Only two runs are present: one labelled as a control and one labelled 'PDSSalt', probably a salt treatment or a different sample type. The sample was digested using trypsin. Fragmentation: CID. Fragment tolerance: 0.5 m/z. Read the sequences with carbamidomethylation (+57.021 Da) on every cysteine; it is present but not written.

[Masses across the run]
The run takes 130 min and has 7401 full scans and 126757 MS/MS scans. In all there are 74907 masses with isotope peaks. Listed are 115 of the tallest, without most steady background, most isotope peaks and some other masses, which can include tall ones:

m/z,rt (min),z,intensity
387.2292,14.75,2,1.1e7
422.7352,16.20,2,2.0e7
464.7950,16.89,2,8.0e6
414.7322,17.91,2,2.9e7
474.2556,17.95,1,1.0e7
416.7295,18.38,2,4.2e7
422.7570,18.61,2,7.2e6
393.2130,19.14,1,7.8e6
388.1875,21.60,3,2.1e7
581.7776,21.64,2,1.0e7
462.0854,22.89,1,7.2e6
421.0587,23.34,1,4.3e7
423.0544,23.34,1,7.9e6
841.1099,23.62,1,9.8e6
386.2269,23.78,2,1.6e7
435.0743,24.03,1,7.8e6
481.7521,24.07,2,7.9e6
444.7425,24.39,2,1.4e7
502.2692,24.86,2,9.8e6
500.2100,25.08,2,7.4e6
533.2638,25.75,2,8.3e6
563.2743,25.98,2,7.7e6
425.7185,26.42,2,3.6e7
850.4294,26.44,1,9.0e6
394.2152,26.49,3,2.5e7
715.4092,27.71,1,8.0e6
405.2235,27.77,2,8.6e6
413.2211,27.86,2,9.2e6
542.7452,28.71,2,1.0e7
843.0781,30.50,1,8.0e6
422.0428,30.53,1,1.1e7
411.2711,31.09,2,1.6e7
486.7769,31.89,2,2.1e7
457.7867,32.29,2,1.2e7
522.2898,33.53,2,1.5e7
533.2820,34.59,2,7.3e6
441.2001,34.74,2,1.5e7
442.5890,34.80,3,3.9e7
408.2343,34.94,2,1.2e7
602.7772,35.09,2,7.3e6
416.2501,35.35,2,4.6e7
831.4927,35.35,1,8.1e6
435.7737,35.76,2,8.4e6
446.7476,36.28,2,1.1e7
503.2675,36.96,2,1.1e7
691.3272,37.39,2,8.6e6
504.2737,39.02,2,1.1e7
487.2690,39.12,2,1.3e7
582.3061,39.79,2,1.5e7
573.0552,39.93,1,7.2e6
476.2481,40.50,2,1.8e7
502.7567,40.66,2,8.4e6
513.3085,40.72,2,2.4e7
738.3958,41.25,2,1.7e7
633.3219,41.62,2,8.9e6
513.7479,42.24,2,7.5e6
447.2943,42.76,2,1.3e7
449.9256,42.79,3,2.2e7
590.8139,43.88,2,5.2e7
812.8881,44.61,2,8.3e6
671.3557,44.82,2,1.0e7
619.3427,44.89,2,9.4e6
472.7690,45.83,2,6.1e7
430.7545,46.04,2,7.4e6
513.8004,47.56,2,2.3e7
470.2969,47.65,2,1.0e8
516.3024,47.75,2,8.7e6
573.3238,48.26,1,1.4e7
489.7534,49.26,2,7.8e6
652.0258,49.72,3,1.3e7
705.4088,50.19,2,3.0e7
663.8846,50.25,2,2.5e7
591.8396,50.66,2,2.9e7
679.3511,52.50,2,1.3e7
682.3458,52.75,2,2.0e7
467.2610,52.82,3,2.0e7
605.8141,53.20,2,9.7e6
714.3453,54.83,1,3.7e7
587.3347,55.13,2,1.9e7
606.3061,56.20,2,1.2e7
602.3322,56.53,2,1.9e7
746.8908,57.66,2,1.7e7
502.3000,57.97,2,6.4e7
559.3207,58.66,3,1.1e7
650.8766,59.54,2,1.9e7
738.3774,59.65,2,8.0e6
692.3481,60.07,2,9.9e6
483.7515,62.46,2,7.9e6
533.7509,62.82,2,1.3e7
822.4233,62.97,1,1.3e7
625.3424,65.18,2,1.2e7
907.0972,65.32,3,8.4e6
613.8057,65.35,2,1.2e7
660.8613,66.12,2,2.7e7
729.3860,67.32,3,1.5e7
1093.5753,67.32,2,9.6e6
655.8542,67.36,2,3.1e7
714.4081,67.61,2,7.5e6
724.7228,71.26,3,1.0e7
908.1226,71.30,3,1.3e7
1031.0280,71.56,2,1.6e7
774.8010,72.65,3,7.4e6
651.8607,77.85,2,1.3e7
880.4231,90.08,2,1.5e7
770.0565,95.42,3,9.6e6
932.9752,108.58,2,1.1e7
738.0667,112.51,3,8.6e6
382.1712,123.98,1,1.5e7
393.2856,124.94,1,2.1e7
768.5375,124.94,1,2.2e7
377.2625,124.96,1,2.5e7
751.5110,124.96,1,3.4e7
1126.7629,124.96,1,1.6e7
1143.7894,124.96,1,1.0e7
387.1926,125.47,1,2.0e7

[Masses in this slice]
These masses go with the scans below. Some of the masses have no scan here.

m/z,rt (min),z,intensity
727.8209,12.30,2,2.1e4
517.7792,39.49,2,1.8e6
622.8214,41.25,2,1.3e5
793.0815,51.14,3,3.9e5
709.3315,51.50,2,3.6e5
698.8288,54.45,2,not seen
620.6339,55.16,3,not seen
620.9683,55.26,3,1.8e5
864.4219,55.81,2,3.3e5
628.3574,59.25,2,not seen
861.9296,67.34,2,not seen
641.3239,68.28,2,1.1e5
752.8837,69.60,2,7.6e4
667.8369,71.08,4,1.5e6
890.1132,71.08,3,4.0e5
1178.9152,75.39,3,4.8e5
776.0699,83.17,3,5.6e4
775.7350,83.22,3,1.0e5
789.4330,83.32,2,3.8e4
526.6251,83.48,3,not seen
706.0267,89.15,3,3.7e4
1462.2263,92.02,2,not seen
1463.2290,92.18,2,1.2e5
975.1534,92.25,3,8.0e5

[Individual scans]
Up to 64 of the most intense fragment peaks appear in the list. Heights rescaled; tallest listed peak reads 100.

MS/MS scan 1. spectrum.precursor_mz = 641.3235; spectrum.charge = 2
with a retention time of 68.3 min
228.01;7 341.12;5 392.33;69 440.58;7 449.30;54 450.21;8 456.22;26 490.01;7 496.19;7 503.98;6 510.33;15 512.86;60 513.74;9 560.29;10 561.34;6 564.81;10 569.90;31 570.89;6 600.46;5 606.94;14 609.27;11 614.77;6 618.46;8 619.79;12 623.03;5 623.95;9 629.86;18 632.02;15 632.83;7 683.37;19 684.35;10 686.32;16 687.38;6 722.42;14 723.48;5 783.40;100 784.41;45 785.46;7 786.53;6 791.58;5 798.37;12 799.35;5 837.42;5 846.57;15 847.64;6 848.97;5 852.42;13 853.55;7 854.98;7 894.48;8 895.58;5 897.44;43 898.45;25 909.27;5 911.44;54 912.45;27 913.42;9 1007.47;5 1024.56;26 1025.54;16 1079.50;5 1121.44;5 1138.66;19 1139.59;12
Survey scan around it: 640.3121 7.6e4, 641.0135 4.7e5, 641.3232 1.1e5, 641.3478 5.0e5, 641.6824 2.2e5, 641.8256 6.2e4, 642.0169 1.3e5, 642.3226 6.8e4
Putative peptide: MAEDIILDFSK
Confidence: probable
Peak identities: 496.19 (y4); 560.29 (b5); 609.27 (y5); 722.42 (y6); 723.48 (y6 iso1); 1079.50 (y9)

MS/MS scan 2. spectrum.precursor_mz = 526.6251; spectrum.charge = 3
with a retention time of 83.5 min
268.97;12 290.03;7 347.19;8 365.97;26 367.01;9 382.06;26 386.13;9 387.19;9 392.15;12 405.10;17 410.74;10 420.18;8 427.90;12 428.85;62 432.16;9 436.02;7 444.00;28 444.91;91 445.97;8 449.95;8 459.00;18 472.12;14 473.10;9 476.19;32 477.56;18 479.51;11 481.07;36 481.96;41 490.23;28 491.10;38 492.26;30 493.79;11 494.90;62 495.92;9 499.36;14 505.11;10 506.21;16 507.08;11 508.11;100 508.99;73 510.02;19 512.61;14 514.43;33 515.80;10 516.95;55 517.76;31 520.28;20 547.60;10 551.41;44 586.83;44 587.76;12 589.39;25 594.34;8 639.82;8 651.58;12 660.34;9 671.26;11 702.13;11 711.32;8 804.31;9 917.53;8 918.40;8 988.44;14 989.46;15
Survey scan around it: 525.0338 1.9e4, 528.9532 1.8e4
Putative peptide: LAEYDVLLALAETR via the M+1 peak
Confidence: probable
Peak identities: 387.19 (y7^2 or y3-H2O); 405.10 (y3); 444.00 (y8^2); 476.19 (y4); 493.79 (y9^2); 494.90 (b9^2); 586.83 (b11^2); 589.39 (y5); 651.58 (b12^2); 660.34 (y6); 702.13 (b13^2); 804.31 (b7); 917.53 (b8); 988.44 (b9)

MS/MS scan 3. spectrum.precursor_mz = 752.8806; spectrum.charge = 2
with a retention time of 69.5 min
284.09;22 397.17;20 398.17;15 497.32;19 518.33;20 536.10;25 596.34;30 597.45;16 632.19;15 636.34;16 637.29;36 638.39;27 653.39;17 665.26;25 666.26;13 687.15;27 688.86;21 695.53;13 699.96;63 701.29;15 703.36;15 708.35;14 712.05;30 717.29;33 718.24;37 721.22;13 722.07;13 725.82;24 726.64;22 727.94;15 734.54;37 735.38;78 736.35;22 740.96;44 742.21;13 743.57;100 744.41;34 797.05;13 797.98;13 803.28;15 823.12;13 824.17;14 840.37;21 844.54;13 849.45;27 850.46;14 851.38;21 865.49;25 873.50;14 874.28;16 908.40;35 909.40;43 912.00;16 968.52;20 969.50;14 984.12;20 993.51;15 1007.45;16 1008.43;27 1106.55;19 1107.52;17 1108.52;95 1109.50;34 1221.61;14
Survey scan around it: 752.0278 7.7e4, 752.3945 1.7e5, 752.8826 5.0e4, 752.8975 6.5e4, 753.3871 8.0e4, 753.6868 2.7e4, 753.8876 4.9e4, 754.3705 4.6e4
Putative peptide: DPAIDQLSFTELR
Confidence: probable
Peak identities: 284.09 (b3); 397.17 (b4); 497.32 (y8^2); 518.33 (y4); 665.26 (y5); 666.26 (y5 iso1); 695.53 (y12^2); 735.38 (b7-H2O or y6-NH3); 743.57 (parent-H2O^2); 840.37 (b8); 865.49 (y7); 993.51 (y8); 1108.52 (y9); 1109.50 (y9 iso1); 1221.61 (y10)

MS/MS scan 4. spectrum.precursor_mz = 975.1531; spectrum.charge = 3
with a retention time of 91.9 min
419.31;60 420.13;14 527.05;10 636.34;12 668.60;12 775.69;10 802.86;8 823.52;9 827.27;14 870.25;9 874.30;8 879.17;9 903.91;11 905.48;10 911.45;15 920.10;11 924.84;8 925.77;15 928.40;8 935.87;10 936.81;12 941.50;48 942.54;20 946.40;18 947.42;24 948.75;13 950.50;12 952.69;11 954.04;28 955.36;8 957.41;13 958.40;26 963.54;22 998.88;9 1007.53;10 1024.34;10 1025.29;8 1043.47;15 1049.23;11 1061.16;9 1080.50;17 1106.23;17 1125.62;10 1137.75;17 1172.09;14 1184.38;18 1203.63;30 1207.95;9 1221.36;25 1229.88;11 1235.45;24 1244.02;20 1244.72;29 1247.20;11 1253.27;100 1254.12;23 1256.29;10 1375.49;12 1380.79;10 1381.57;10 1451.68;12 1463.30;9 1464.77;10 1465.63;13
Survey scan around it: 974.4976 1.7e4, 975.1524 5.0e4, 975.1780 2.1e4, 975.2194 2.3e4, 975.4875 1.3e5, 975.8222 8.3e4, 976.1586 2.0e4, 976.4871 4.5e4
Putative peptide: SLLVWDLTNPIQATQDSSSEYGVPFR
Confidence: probable
Peak identities: 419.31 (y3); 420.13 (y3 iso1); 928.40 (b8); 941.50 (y17^2); 998.88 (y18^2); 1049.23 (y19^2); 1203.63 (b22^2); 1253.27 (b23^2); 1256.29 (y22^2); 1375.49 (b25^2); 1380.79 (b12); 1451.68 (b13)

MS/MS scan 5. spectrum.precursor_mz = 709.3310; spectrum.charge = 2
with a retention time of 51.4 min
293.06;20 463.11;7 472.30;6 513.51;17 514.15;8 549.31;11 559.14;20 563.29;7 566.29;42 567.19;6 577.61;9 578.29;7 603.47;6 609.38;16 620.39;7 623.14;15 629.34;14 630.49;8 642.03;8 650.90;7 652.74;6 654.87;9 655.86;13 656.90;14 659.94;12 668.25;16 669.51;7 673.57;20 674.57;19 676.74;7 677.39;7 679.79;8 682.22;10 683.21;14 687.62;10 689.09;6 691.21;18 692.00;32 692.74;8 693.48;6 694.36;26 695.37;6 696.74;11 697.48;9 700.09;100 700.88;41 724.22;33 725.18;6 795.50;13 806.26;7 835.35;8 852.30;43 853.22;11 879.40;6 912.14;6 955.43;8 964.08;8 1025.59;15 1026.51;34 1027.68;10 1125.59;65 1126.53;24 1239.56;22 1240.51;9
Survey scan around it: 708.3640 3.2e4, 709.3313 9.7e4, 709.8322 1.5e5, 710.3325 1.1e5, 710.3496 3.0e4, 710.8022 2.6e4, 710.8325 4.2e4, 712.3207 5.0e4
Putative peptide: LAGPNIQTCGINC
Confidence: secure
Peak identities: 293.06 (y2); 463.11 (y4); 549.31 (b6-NH3); 566.29 (b6); 567.19 (b6 iso1); 623.14 (y5); 677.39 (b7-NH3); 694.36 (b7); 695.37 (b7 iso1); 700.09 (parent-H2O^2); 724.22 (y6); 725.18 (y6 iso1); 795.50 (b8); 835.35 (y7-NH3); 852.30 (y7); 853.22 (y7 iso1); 955.43 (b9); 1125.59 (b11); 1126.53 (b11 iso1); 1239.56 (b12); 1240.51 (b12 iso1)

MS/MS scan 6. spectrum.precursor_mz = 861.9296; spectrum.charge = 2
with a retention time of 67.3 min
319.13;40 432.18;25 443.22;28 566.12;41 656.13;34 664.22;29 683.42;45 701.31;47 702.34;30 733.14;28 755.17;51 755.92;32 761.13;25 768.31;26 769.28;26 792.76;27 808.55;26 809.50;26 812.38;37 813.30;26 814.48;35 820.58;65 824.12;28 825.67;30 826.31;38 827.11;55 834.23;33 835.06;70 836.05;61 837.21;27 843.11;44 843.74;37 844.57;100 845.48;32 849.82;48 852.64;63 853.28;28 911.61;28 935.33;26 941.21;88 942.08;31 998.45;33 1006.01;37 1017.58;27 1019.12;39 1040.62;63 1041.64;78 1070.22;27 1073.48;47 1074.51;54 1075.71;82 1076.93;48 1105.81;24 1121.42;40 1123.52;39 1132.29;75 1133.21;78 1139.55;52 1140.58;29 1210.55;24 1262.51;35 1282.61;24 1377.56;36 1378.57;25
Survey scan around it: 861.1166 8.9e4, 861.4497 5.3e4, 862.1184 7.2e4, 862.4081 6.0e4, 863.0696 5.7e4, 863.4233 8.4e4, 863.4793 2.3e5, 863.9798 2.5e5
Putative peptide: AAEACEEFGGVLVTLR via the M+1 peak
Confidence: outside chance
Alternatives: SYM(+15.99)DAVKFYLGEKR (outside chance)
Peak identities, assuming the first: 733.14 (a7); 761.13 (b7); 814.48 (y8); 852.64 (parent-H2O^2); 853.28 (parent-NH3^2); 1121.42 (b11)

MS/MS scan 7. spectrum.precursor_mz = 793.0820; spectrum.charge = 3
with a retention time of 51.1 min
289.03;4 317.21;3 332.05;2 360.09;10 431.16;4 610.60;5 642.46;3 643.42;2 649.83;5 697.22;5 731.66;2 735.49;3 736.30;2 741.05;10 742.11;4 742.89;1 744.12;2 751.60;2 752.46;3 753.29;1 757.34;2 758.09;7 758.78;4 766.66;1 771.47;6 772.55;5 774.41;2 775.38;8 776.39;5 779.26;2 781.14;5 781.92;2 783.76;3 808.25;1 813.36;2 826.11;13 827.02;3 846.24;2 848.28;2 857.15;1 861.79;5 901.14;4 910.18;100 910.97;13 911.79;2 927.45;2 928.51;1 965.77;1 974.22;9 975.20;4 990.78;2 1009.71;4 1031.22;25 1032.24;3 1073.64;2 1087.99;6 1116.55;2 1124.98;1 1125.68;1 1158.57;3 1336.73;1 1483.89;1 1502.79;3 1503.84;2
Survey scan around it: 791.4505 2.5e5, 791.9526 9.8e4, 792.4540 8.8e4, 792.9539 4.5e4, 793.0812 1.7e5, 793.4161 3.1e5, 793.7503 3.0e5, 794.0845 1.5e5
Putative peptide: (+42.01)-MDAAKPAPAPARPAGPGLYADIGK
Confidence: secure
Peak identities: 289.03 (b2); 317.21 (y3); 332.05 (a3); 360.09 (b3); 431.16 (b4); 610.60 (b12^2); 697.22 (y22^3); 735.49 (y23^3); 771.47 (b16^2); 826.11 (y17^2); 861.79 (y18^2); 901.14 (y19-H2O^2); 910.18 (y19^2); 974.22 (y20^2); 1009.71 (y21^2); 1031.22 (b21^2); 1158.57 (y12)

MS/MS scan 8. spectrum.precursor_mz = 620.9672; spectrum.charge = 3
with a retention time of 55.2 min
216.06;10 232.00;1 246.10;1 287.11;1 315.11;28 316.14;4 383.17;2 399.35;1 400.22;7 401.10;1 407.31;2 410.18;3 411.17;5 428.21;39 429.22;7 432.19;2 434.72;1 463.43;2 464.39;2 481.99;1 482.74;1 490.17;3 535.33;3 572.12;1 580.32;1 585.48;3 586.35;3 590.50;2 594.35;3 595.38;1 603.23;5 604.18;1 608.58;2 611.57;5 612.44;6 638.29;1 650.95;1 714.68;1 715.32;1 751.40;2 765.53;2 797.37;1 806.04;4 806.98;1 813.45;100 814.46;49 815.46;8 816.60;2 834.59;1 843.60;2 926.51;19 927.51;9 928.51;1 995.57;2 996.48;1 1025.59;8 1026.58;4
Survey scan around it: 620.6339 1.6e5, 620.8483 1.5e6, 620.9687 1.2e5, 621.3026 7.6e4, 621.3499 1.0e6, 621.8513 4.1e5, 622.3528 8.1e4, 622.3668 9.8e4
Putative peptide: ISECIPSFCTAYVVSK
Confidence: favoured
Peak identities: 216.06 (y2-H2O); 315.11 (y3-H2O); 490.17 (b4); 603.23 (b5); 604.18 (b5 iso1)

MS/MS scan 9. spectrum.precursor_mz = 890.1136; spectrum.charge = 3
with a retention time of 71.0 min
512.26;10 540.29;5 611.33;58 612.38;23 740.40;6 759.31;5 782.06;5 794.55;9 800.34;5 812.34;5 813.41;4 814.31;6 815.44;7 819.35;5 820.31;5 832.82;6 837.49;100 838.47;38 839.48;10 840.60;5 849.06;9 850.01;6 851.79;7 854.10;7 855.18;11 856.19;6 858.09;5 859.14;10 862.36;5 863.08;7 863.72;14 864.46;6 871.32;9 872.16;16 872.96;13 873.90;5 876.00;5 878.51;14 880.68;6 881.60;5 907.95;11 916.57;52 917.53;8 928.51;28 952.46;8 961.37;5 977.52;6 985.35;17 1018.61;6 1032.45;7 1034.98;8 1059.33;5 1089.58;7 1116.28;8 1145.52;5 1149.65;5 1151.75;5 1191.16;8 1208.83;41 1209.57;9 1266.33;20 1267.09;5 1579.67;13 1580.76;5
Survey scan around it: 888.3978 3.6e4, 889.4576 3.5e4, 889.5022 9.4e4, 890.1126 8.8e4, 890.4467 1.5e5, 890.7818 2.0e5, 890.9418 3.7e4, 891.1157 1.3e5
Putative peptide: HDGQNYVFALLTGYHDPPAGVQIR
Confidence: secure
Peak identities: 611.33 (b16^3); 740.40 (y7); 794.55 (b22^3); 814.31 (b7); 837.49 (y8); 838.47 (y8 iso1); 859.14 (b15^2); 916.57 (b16^2); 952.46 (y9); 961.37 (b8); 977.52 (y18^2); 1032.45 (b9); 1059.33 (y19^2); 1089.58 (y10); 1116.28 (y20^2); 1145.52 (b10); 1191.16 (b22^2); 1208.83 (y22^2); 1266.33 (y23^2); 1579.67 (b14); 1580.76 (b14 iso1)

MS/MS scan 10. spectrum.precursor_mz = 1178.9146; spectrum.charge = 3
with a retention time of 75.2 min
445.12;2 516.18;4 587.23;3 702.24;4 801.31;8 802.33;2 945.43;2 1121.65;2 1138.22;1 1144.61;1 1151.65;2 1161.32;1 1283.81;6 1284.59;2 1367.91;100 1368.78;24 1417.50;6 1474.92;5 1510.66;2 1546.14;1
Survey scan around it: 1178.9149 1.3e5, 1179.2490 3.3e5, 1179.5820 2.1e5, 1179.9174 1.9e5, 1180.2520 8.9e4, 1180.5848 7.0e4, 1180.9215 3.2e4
Putative peptide: (+42.01)-STDVAADVPAPEVEVTADPVVETTAEAAAGDAKPAK
Confidence: uncertain
Peak identities: 445.12 (b4); 516.18 (b5); 587.23 (b6); 702.24 (b7); 801.31 (b8); 802.33 (b8 iso1); 1283.81 (y26^2); 1367.91 (y28^2); 1417.50 (y29^2); 1474.92 (y30^2)

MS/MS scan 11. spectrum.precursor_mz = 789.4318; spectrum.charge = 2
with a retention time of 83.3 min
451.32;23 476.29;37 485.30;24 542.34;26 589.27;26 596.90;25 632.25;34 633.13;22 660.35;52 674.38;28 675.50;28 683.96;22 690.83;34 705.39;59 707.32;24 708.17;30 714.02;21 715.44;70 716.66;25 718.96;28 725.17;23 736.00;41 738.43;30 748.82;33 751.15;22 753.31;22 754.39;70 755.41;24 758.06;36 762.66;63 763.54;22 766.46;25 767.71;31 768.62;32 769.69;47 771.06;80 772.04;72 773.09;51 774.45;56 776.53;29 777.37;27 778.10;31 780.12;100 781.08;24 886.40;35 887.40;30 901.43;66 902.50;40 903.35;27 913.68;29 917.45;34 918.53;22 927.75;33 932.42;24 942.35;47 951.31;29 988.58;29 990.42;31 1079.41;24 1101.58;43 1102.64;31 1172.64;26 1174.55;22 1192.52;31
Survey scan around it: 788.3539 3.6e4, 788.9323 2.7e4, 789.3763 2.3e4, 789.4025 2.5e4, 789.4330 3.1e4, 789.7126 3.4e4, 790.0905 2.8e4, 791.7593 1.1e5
Putative peptide: LAEYDVLLALAETR via the M+1 peak
Confidence: secure
Peak identities: 476.29 (y4); 589.27 (y5); 632.25 (y11^2); 660.35 (y6); 780.12 (parent-H2O^2); 886.40 (y8); 917.45 (b8); 918.53 (b8 iso1); 988.58 (b9); 1101.58 (b10); 1102.64 (b10 iso1); 1172.64 (b11)

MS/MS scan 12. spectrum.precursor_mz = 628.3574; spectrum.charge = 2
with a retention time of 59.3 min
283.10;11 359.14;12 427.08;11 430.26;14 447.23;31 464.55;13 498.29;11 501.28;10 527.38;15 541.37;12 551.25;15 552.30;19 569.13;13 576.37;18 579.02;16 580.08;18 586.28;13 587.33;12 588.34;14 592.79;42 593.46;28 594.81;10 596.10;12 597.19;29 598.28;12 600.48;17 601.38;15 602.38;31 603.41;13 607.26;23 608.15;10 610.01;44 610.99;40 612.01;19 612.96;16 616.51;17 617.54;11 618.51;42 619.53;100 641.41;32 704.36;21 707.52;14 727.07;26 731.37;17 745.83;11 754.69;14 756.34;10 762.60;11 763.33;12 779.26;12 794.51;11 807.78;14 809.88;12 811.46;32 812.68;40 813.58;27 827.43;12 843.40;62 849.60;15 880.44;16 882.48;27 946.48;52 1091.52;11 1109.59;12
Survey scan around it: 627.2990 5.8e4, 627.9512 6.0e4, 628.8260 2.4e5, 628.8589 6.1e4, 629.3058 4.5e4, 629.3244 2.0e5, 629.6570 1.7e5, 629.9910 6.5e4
Putative peptide: EMLAGLNPVAIK
Confidence: secure
Peak identities: 427.08 (b4-H2O); 430.26 (y4); 498.29 (y10^2); 527.38 (y5); 597.19 (b6-H2O); 598.28 (b6-H2O iso1); 619.53 (parent-H2O^2); 641.41 (y6); 811.46 (y8); 882.48 (y9); 1091.52 (b11-H2O); 1109.59 (b11)

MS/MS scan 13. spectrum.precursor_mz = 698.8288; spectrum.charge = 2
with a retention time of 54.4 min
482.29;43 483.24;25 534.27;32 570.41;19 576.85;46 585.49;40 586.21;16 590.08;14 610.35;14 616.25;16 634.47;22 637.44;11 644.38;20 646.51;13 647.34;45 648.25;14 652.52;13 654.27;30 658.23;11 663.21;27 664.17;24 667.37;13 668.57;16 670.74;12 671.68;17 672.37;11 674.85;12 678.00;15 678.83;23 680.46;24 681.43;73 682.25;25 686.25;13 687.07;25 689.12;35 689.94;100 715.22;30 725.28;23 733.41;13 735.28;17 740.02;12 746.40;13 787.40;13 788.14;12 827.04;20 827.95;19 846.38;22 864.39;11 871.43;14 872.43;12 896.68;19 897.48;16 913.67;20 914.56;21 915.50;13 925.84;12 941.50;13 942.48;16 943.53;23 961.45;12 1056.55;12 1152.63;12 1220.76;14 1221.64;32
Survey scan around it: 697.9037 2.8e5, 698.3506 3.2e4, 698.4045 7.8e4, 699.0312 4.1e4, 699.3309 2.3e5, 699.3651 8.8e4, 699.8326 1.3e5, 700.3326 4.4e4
Putative peptide: unassigned

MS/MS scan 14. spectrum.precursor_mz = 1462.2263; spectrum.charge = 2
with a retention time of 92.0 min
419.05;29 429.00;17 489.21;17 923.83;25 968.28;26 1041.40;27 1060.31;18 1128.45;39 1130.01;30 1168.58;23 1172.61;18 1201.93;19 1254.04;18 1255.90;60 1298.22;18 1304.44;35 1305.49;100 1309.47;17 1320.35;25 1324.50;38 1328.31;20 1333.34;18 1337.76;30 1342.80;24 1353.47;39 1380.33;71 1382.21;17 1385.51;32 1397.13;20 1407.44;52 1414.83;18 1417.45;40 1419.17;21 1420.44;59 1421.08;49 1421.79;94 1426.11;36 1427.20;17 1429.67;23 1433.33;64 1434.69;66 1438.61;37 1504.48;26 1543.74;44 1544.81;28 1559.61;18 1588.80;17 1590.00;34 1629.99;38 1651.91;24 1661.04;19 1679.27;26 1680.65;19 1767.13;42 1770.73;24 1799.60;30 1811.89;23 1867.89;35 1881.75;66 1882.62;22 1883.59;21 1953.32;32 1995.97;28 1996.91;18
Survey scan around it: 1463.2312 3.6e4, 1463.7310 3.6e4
Putative peptide: SLLVWDLTNPIQATQDSSSEYGVPFR
Confidence: probable
Peak identities: 419.05 (y3); 1041.40 (y9); 1128.45 (y10); 1255.90 (y22^2); 1305.49 (y23^2); 1434.69 (b13-NH3); 1543.74 (y14); 1544.81 (y14 iso1); 1680.65 (b15); 1881.75 (y17); 1882.62 (y17 iso1); 1995.97 (y18); 1996.91 (y18 iso1)

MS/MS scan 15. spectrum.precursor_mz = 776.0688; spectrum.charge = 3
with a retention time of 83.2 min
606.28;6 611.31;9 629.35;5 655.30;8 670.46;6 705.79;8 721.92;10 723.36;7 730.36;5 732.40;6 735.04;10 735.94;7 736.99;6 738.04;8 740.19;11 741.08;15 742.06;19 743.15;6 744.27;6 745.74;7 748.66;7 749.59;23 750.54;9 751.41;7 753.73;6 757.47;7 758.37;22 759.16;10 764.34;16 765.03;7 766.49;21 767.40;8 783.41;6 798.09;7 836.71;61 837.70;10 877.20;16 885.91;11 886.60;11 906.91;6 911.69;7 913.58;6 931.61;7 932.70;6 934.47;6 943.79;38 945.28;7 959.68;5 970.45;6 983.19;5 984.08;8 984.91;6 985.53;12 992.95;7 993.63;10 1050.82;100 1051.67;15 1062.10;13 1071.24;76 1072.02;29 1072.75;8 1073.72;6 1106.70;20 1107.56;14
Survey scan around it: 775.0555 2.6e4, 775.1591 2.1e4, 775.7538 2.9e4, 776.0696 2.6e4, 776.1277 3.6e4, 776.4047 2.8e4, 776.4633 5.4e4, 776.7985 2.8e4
Putative peptide: IAGDSEGTSVHATEDLLELVLR via the M+1 peak
Confidence: favoured
Peak identities: 611.31 (y5-H2O); 629.35 (y5); 798.09 (y14^2); 877.20 (y16^2); 1071.24 (y20^2); 1106.70 (y21^2)

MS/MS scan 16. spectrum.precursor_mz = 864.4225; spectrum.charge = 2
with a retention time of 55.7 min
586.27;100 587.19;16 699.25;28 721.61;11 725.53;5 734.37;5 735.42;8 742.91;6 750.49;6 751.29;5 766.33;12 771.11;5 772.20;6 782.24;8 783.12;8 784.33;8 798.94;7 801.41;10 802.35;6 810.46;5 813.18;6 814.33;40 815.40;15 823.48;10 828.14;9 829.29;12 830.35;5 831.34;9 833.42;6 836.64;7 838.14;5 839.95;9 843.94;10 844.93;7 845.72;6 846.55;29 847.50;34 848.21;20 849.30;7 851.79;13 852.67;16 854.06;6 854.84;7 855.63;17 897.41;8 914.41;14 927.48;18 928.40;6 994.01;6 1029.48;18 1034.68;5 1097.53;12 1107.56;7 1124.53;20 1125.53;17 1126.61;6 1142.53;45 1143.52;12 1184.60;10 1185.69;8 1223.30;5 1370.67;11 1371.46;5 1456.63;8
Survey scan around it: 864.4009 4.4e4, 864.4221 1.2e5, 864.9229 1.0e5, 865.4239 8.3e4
Putative peptide: SGNVGESGLIDLPGCPR
Confidence: secure
Peak identities: 586.27 (y5); 587.19 (y5 iso1); 699.25 (y6); 735.42 (y14^2); 784.33 (b9-NH3); 801.41 (b9); 802.35 (b9 iso1); 814.33 (y7); 815.40 (y7 iso1); 855.63 (parent-H2O^2); 897.41 (b10-NH3); 914.41 (b10); 927.48 (y8); 928.40 (y8 iso1); 1029.48 (b11); 1097.53 (y10); 1124.53 (b12-H2O); 1142.53 (b12); 1143.52 (b12 iso1); 1184.60 (y11); 1185.69 (y11 iso1); 1370.67 (y13); 1456.63 (b15)

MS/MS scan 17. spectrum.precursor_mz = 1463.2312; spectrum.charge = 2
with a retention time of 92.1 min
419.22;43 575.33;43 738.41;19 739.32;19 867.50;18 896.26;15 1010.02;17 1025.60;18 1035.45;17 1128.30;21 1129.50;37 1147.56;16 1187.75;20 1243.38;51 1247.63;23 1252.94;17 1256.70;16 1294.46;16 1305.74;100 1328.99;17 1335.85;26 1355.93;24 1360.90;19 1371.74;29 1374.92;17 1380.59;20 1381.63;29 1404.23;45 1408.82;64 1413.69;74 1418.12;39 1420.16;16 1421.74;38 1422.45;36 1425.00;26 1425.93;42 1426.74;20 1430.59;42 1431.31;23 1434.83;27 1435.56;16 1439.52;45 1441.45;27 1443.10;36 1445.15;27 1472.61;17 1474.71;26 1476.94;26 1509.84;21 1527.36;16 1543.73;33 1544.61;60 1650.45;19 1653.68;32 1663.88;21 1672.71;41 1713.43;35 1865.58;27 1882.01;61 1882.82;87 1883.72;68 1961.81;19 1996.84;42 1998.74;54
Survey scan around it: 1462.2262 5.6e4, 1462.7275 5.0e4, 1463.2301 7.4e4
Putative peptide: SLLVWDLTNPIQATQDSSSEYGVPFR via the M+2 peak
Confidence: favoured
Alternatives: SLLVWDLTNPIQ(+0.98)ATQDSSSEYGVPFR via the M+1 peak (outside chance); SLLVWDLTN(+0.98)PIQATQDSSSEYGVPFR via the M+1 peak (outside chance)
Peak identities, assuming the first: 419.22 (y3); 575.33 (y5); 738.41 (y6); 867.50 (y7); 1025.60 (b9-NH3); 1128.30 (y10); 1243.38 (y11); 1252.94 (b11); 1305.74 (y23^2); 1371.74 (y12); 1380.59 (b12); 1434.83 (b13-NH3); 1472.61 (y13); 1543.73 (y14); 1663.88 (b15-NH3); 1882.01 (y17); 1882.82 (b17); 1883.72 (b17 iso1)

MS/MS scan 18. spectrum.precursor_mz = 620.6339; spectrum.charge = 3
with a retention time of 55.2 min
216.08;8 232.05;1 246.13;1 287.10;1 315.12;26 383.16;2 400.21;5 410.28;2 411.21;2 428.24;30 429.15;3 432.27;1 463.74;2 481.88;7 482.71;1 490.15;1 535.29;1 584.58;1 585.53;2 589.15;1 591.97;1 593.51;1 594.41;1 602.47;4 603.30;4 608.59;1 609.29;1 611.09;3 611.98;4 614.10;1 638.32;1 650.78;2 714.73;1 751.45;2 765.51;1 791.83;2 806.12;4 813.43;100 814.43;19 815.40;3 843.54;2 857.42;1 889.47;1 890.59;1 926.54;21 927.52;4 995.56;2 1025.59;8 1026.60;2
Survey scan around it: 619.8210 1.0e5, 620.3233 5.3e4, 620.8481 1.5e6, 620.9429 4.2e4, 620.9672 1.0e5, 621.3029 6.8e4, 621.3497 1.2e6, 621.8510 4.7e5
Putative peptide: HGEDASSLAGFDIQTVGR
Confidence: uncertain
Peak identities: 411.21 (a4); 806.12 (b16-H2O^2)

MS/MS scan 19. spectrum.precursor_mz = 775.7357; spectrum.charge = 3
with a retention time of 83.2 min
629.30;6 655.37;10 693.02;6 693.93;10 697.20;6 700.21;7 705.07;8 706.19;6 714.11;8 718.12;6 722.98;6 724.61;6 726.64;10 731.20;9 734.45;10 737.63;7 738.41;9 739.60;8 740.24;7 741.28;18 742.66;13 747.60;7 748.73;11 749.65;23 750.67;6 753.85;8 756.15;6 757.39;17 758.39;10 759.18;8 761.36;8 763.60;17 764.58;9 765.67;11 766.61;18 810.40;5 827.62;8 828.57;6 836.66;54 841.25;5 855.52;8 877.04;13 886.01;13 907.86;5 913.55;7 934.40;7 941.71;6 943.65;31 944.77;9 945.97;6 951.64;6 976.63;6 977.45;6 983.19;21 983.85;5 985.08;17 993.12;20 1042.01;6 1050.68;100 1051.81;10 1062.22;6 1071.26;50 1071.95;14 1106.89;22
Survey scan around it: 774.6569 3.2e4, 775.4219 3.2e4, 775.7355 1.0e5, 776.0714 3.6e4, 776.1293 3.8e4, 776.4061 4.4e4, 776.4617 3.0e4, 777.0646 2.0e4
Putative peptide: IAGDSEGTSVHATEDLLELVLR
Confidence: probable
Peak identities: 629.30 (y5); 705.07 (y12^2); 731.20 (b8); 742.66 (y6); 855.52 (y7); 877.04 (y16^2); 913.55 (b18^2); 941.71 (y17^2); 985.08 (y18^2); 1071.26 (y20^2); 1106.89 (y21^2)

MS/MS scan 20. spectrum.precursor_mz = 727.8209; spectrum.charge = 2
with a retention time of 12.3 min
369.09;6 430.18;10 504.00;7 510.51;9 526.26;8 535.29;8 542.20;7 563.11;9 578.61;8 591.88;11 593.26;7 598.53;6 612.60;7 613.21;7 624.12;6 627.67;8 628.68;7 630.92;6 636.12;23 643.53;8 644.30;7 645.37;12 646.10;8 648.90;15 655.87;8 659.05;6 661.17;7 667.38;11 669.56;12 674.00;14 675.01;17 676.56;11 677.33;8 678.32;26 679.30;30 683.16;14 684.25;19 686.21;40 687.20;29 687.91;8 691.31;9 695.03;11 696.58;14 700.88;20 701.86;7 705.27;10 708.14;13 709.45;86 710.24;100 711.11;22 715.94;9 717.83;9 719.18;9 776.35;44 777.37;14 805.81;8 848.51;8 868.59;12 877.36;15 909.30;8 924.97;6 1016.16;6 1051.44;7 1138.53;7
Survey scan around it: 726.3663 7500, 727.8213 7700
Putative peptide: SAASSSSTPSSENSR
Confidence: secure
Peak identities: 526.26 (y10^2); 613.21 (y12^2); 648.90 (y13^2); 679.30 (y6 or b8); 776.35 (y7); 777.37 (y7 iso1); 877.36 (y8); 1138.53 (y11)

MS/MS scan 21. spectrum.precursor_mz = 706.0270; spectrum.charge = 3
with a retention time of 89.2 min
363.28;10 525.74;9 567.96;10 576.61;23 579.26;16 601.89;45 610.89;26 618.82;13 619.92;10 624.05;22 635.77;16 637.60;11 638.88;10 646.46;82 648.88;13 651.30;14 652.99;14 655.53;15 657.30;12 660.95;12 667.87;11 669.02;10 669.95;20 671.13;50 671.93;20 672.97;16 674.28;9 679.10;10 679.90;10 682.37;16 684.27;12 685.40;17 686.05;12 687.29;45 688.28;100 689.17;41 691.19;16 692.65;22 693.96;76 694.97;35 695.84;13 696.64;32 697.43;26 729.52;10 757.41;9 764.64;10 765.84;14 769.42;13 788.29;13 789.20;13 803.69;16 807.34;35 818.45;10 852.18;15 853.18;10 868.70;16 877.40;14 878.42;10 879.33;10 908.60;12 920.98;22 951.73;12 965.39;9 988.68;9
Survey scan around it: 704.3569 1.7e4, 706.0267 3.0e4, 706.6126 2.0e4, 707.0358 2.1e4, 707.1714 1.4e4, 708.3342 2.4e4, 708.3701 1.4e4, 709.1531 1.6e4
Putative peptide: NPAILLLDEATSALDSESEK
Confidence: probable
Peak identities: 363.28 (y3); 525.74 (b10^2); 576.61 (b11^2); 579.26 (y5); 646.46 (b13-H2O^2); 655.53 (b13^2); 691.19 (y13^2); 769.42 (b15^2); 807.34 (y7); 877.40 (b17^2); 920.98 (b18^2); 965.39 (y9)

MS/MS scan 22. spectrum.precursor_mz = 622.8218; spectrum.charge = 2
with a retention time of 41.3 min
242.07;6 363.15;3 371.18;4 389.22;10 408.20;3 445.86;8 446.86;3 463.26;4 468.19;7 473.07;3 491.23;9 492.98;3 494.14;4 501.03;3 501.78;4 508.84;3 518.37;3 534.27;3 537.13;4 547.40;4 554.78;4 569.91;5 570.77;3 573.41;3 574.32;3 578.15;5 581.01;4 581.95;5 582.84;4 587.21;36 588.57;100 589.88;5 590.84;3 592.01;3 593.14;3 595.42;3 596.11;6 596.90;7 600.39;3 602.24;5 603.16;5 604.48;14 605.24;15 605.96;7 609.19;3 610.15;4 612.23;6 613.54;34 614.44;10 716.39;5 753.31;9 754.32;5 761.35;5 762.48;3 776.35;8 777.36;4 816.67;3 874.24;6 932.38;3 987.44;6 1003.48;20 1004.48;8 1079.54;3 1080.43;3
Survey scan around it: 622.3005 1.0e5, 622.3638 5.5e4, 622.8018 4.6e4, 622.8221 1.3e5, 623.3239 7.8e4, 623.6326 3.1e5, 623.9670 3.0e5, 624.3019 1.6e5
Putative peptide: LQEIQDELEK
Confidence: favoured
Peak identities: 242.07 (b2); 389.22 (y3); 612.23 (b5); 613.54 (parent-H2O^2); 761.35 (y6); 762.48 (y6 iso1); 1003.48 (y8); 1004.48 (y8 iso1); 1080.43 (b9-H2O)

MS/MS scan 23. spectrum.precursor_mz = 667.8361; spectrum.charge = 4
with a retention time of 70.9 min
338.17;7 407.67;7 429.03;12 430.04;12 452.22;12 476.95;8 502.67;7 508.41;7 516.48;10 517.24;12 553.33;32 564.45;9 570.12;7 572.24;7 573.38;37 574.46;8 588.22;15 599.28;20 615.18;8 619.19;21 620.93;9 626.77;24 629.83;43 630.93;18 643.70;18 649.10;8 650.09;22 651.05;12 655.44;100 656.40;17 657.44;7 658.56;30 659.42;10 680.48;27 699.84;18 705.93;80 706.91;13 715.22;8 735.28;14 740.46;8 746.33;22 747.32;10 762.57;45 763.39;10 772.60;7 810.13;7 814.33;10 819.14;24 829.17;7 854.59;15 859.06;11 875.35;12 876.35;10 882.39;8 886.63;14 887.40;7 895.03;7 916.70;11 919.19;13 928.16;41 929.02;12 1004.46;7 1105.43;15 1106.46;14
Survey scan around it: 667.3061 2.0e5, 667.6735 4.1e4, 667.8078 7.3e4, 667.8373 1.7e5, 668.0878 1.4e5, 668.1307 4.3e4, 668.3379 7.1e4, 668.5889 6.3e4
The same neutral mass as scan 9, at another charge and at about the same time. Recurring here: that scan's b7, b15^2, b16^2 and y7.
Putative peptide: HDGQNYVFALLTGYHDPPAGVQIR
Confidence: secure
Peak identities: 407.67 (b7^2); 476.95 (y9^2); 570.12 (y16^3); 572.24 (y5); 573.38 (b10^2 or b15^3); 619.19 (y17^3); 629.83 (b11^2); 655.44 (y12^2); 680.48 (b12^2); 699.84 (b19^3 or b13-H2O^2); 705.93 (y13^2); 715.22 (b6); 740.46 (y7); 762.57 (y14^2); 810.13 (y15-H2O^2); 814.33 (b7); 819.14 (y15^2); 854.59 (y16^2); 859.06 (b15^2); 916.70 (b16^2); 928.16 (y17^2)

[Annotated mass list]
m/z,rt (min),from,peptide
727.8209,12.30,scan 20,SAASSSSTPSSENSR
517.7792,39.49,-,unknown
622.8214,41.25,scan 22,LQEIQDELEK (uncertain)
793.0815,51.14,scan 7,(+42.01)-MDAAKPAPAPARPAGPGLYADIGK
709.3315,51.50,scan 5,LAGPNIQTCGINC
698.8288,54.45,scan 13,unknown
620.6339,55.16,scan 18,HGEDASSLAGFDIQTVGR (only a guess)
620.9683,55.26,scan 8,ISECIPSFCTAYVVSK (uncertain)
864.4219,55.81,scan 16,SGNVGESGLIDLPGCPR
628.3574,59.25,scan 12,EMLAGLNPVAIK
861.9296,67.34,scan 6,AAEACEEFGGVLVTLR via the M+1 peak (only a guess)
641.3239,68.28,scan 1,MAEDIILDFSK
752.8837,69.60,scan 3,DPAIDQLSFTELR
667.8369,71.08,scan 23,HDGQNYVFALLTGYHDPPAGVQIR
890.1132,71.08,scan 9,HDGQNYVFALLTGYHDPPAGVQIR
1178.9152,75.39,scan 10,(+42.01)-STDVAADVPAPEVEVTADPVVETTAEAAAGDAKPAK (uncertain)
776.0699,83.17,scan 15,IAGDSEGTSVHATEDLLELVLR via the M+1 peak (uncertain)
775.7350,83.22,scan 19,IAGDSEGTSVHATEDLLELVLR
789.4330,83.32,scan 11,LAEYDVLLALAETR via the M+1 peak
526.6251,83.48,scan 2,LAEYDVLLALAETR via the M+1 peak
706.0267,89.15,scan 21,NPAILLLDEATSALDSESEK
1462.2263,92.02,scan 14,SLLVWDLTNPIQATQDSSSEYGVPFR
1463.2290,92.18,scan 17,SLLVWDLTNPIQATQDSSSEYGVPFR via the M+2 peak (uncertain)
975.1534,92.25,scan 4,SLLVWDLTNPIQATQDSSSEYGVPFR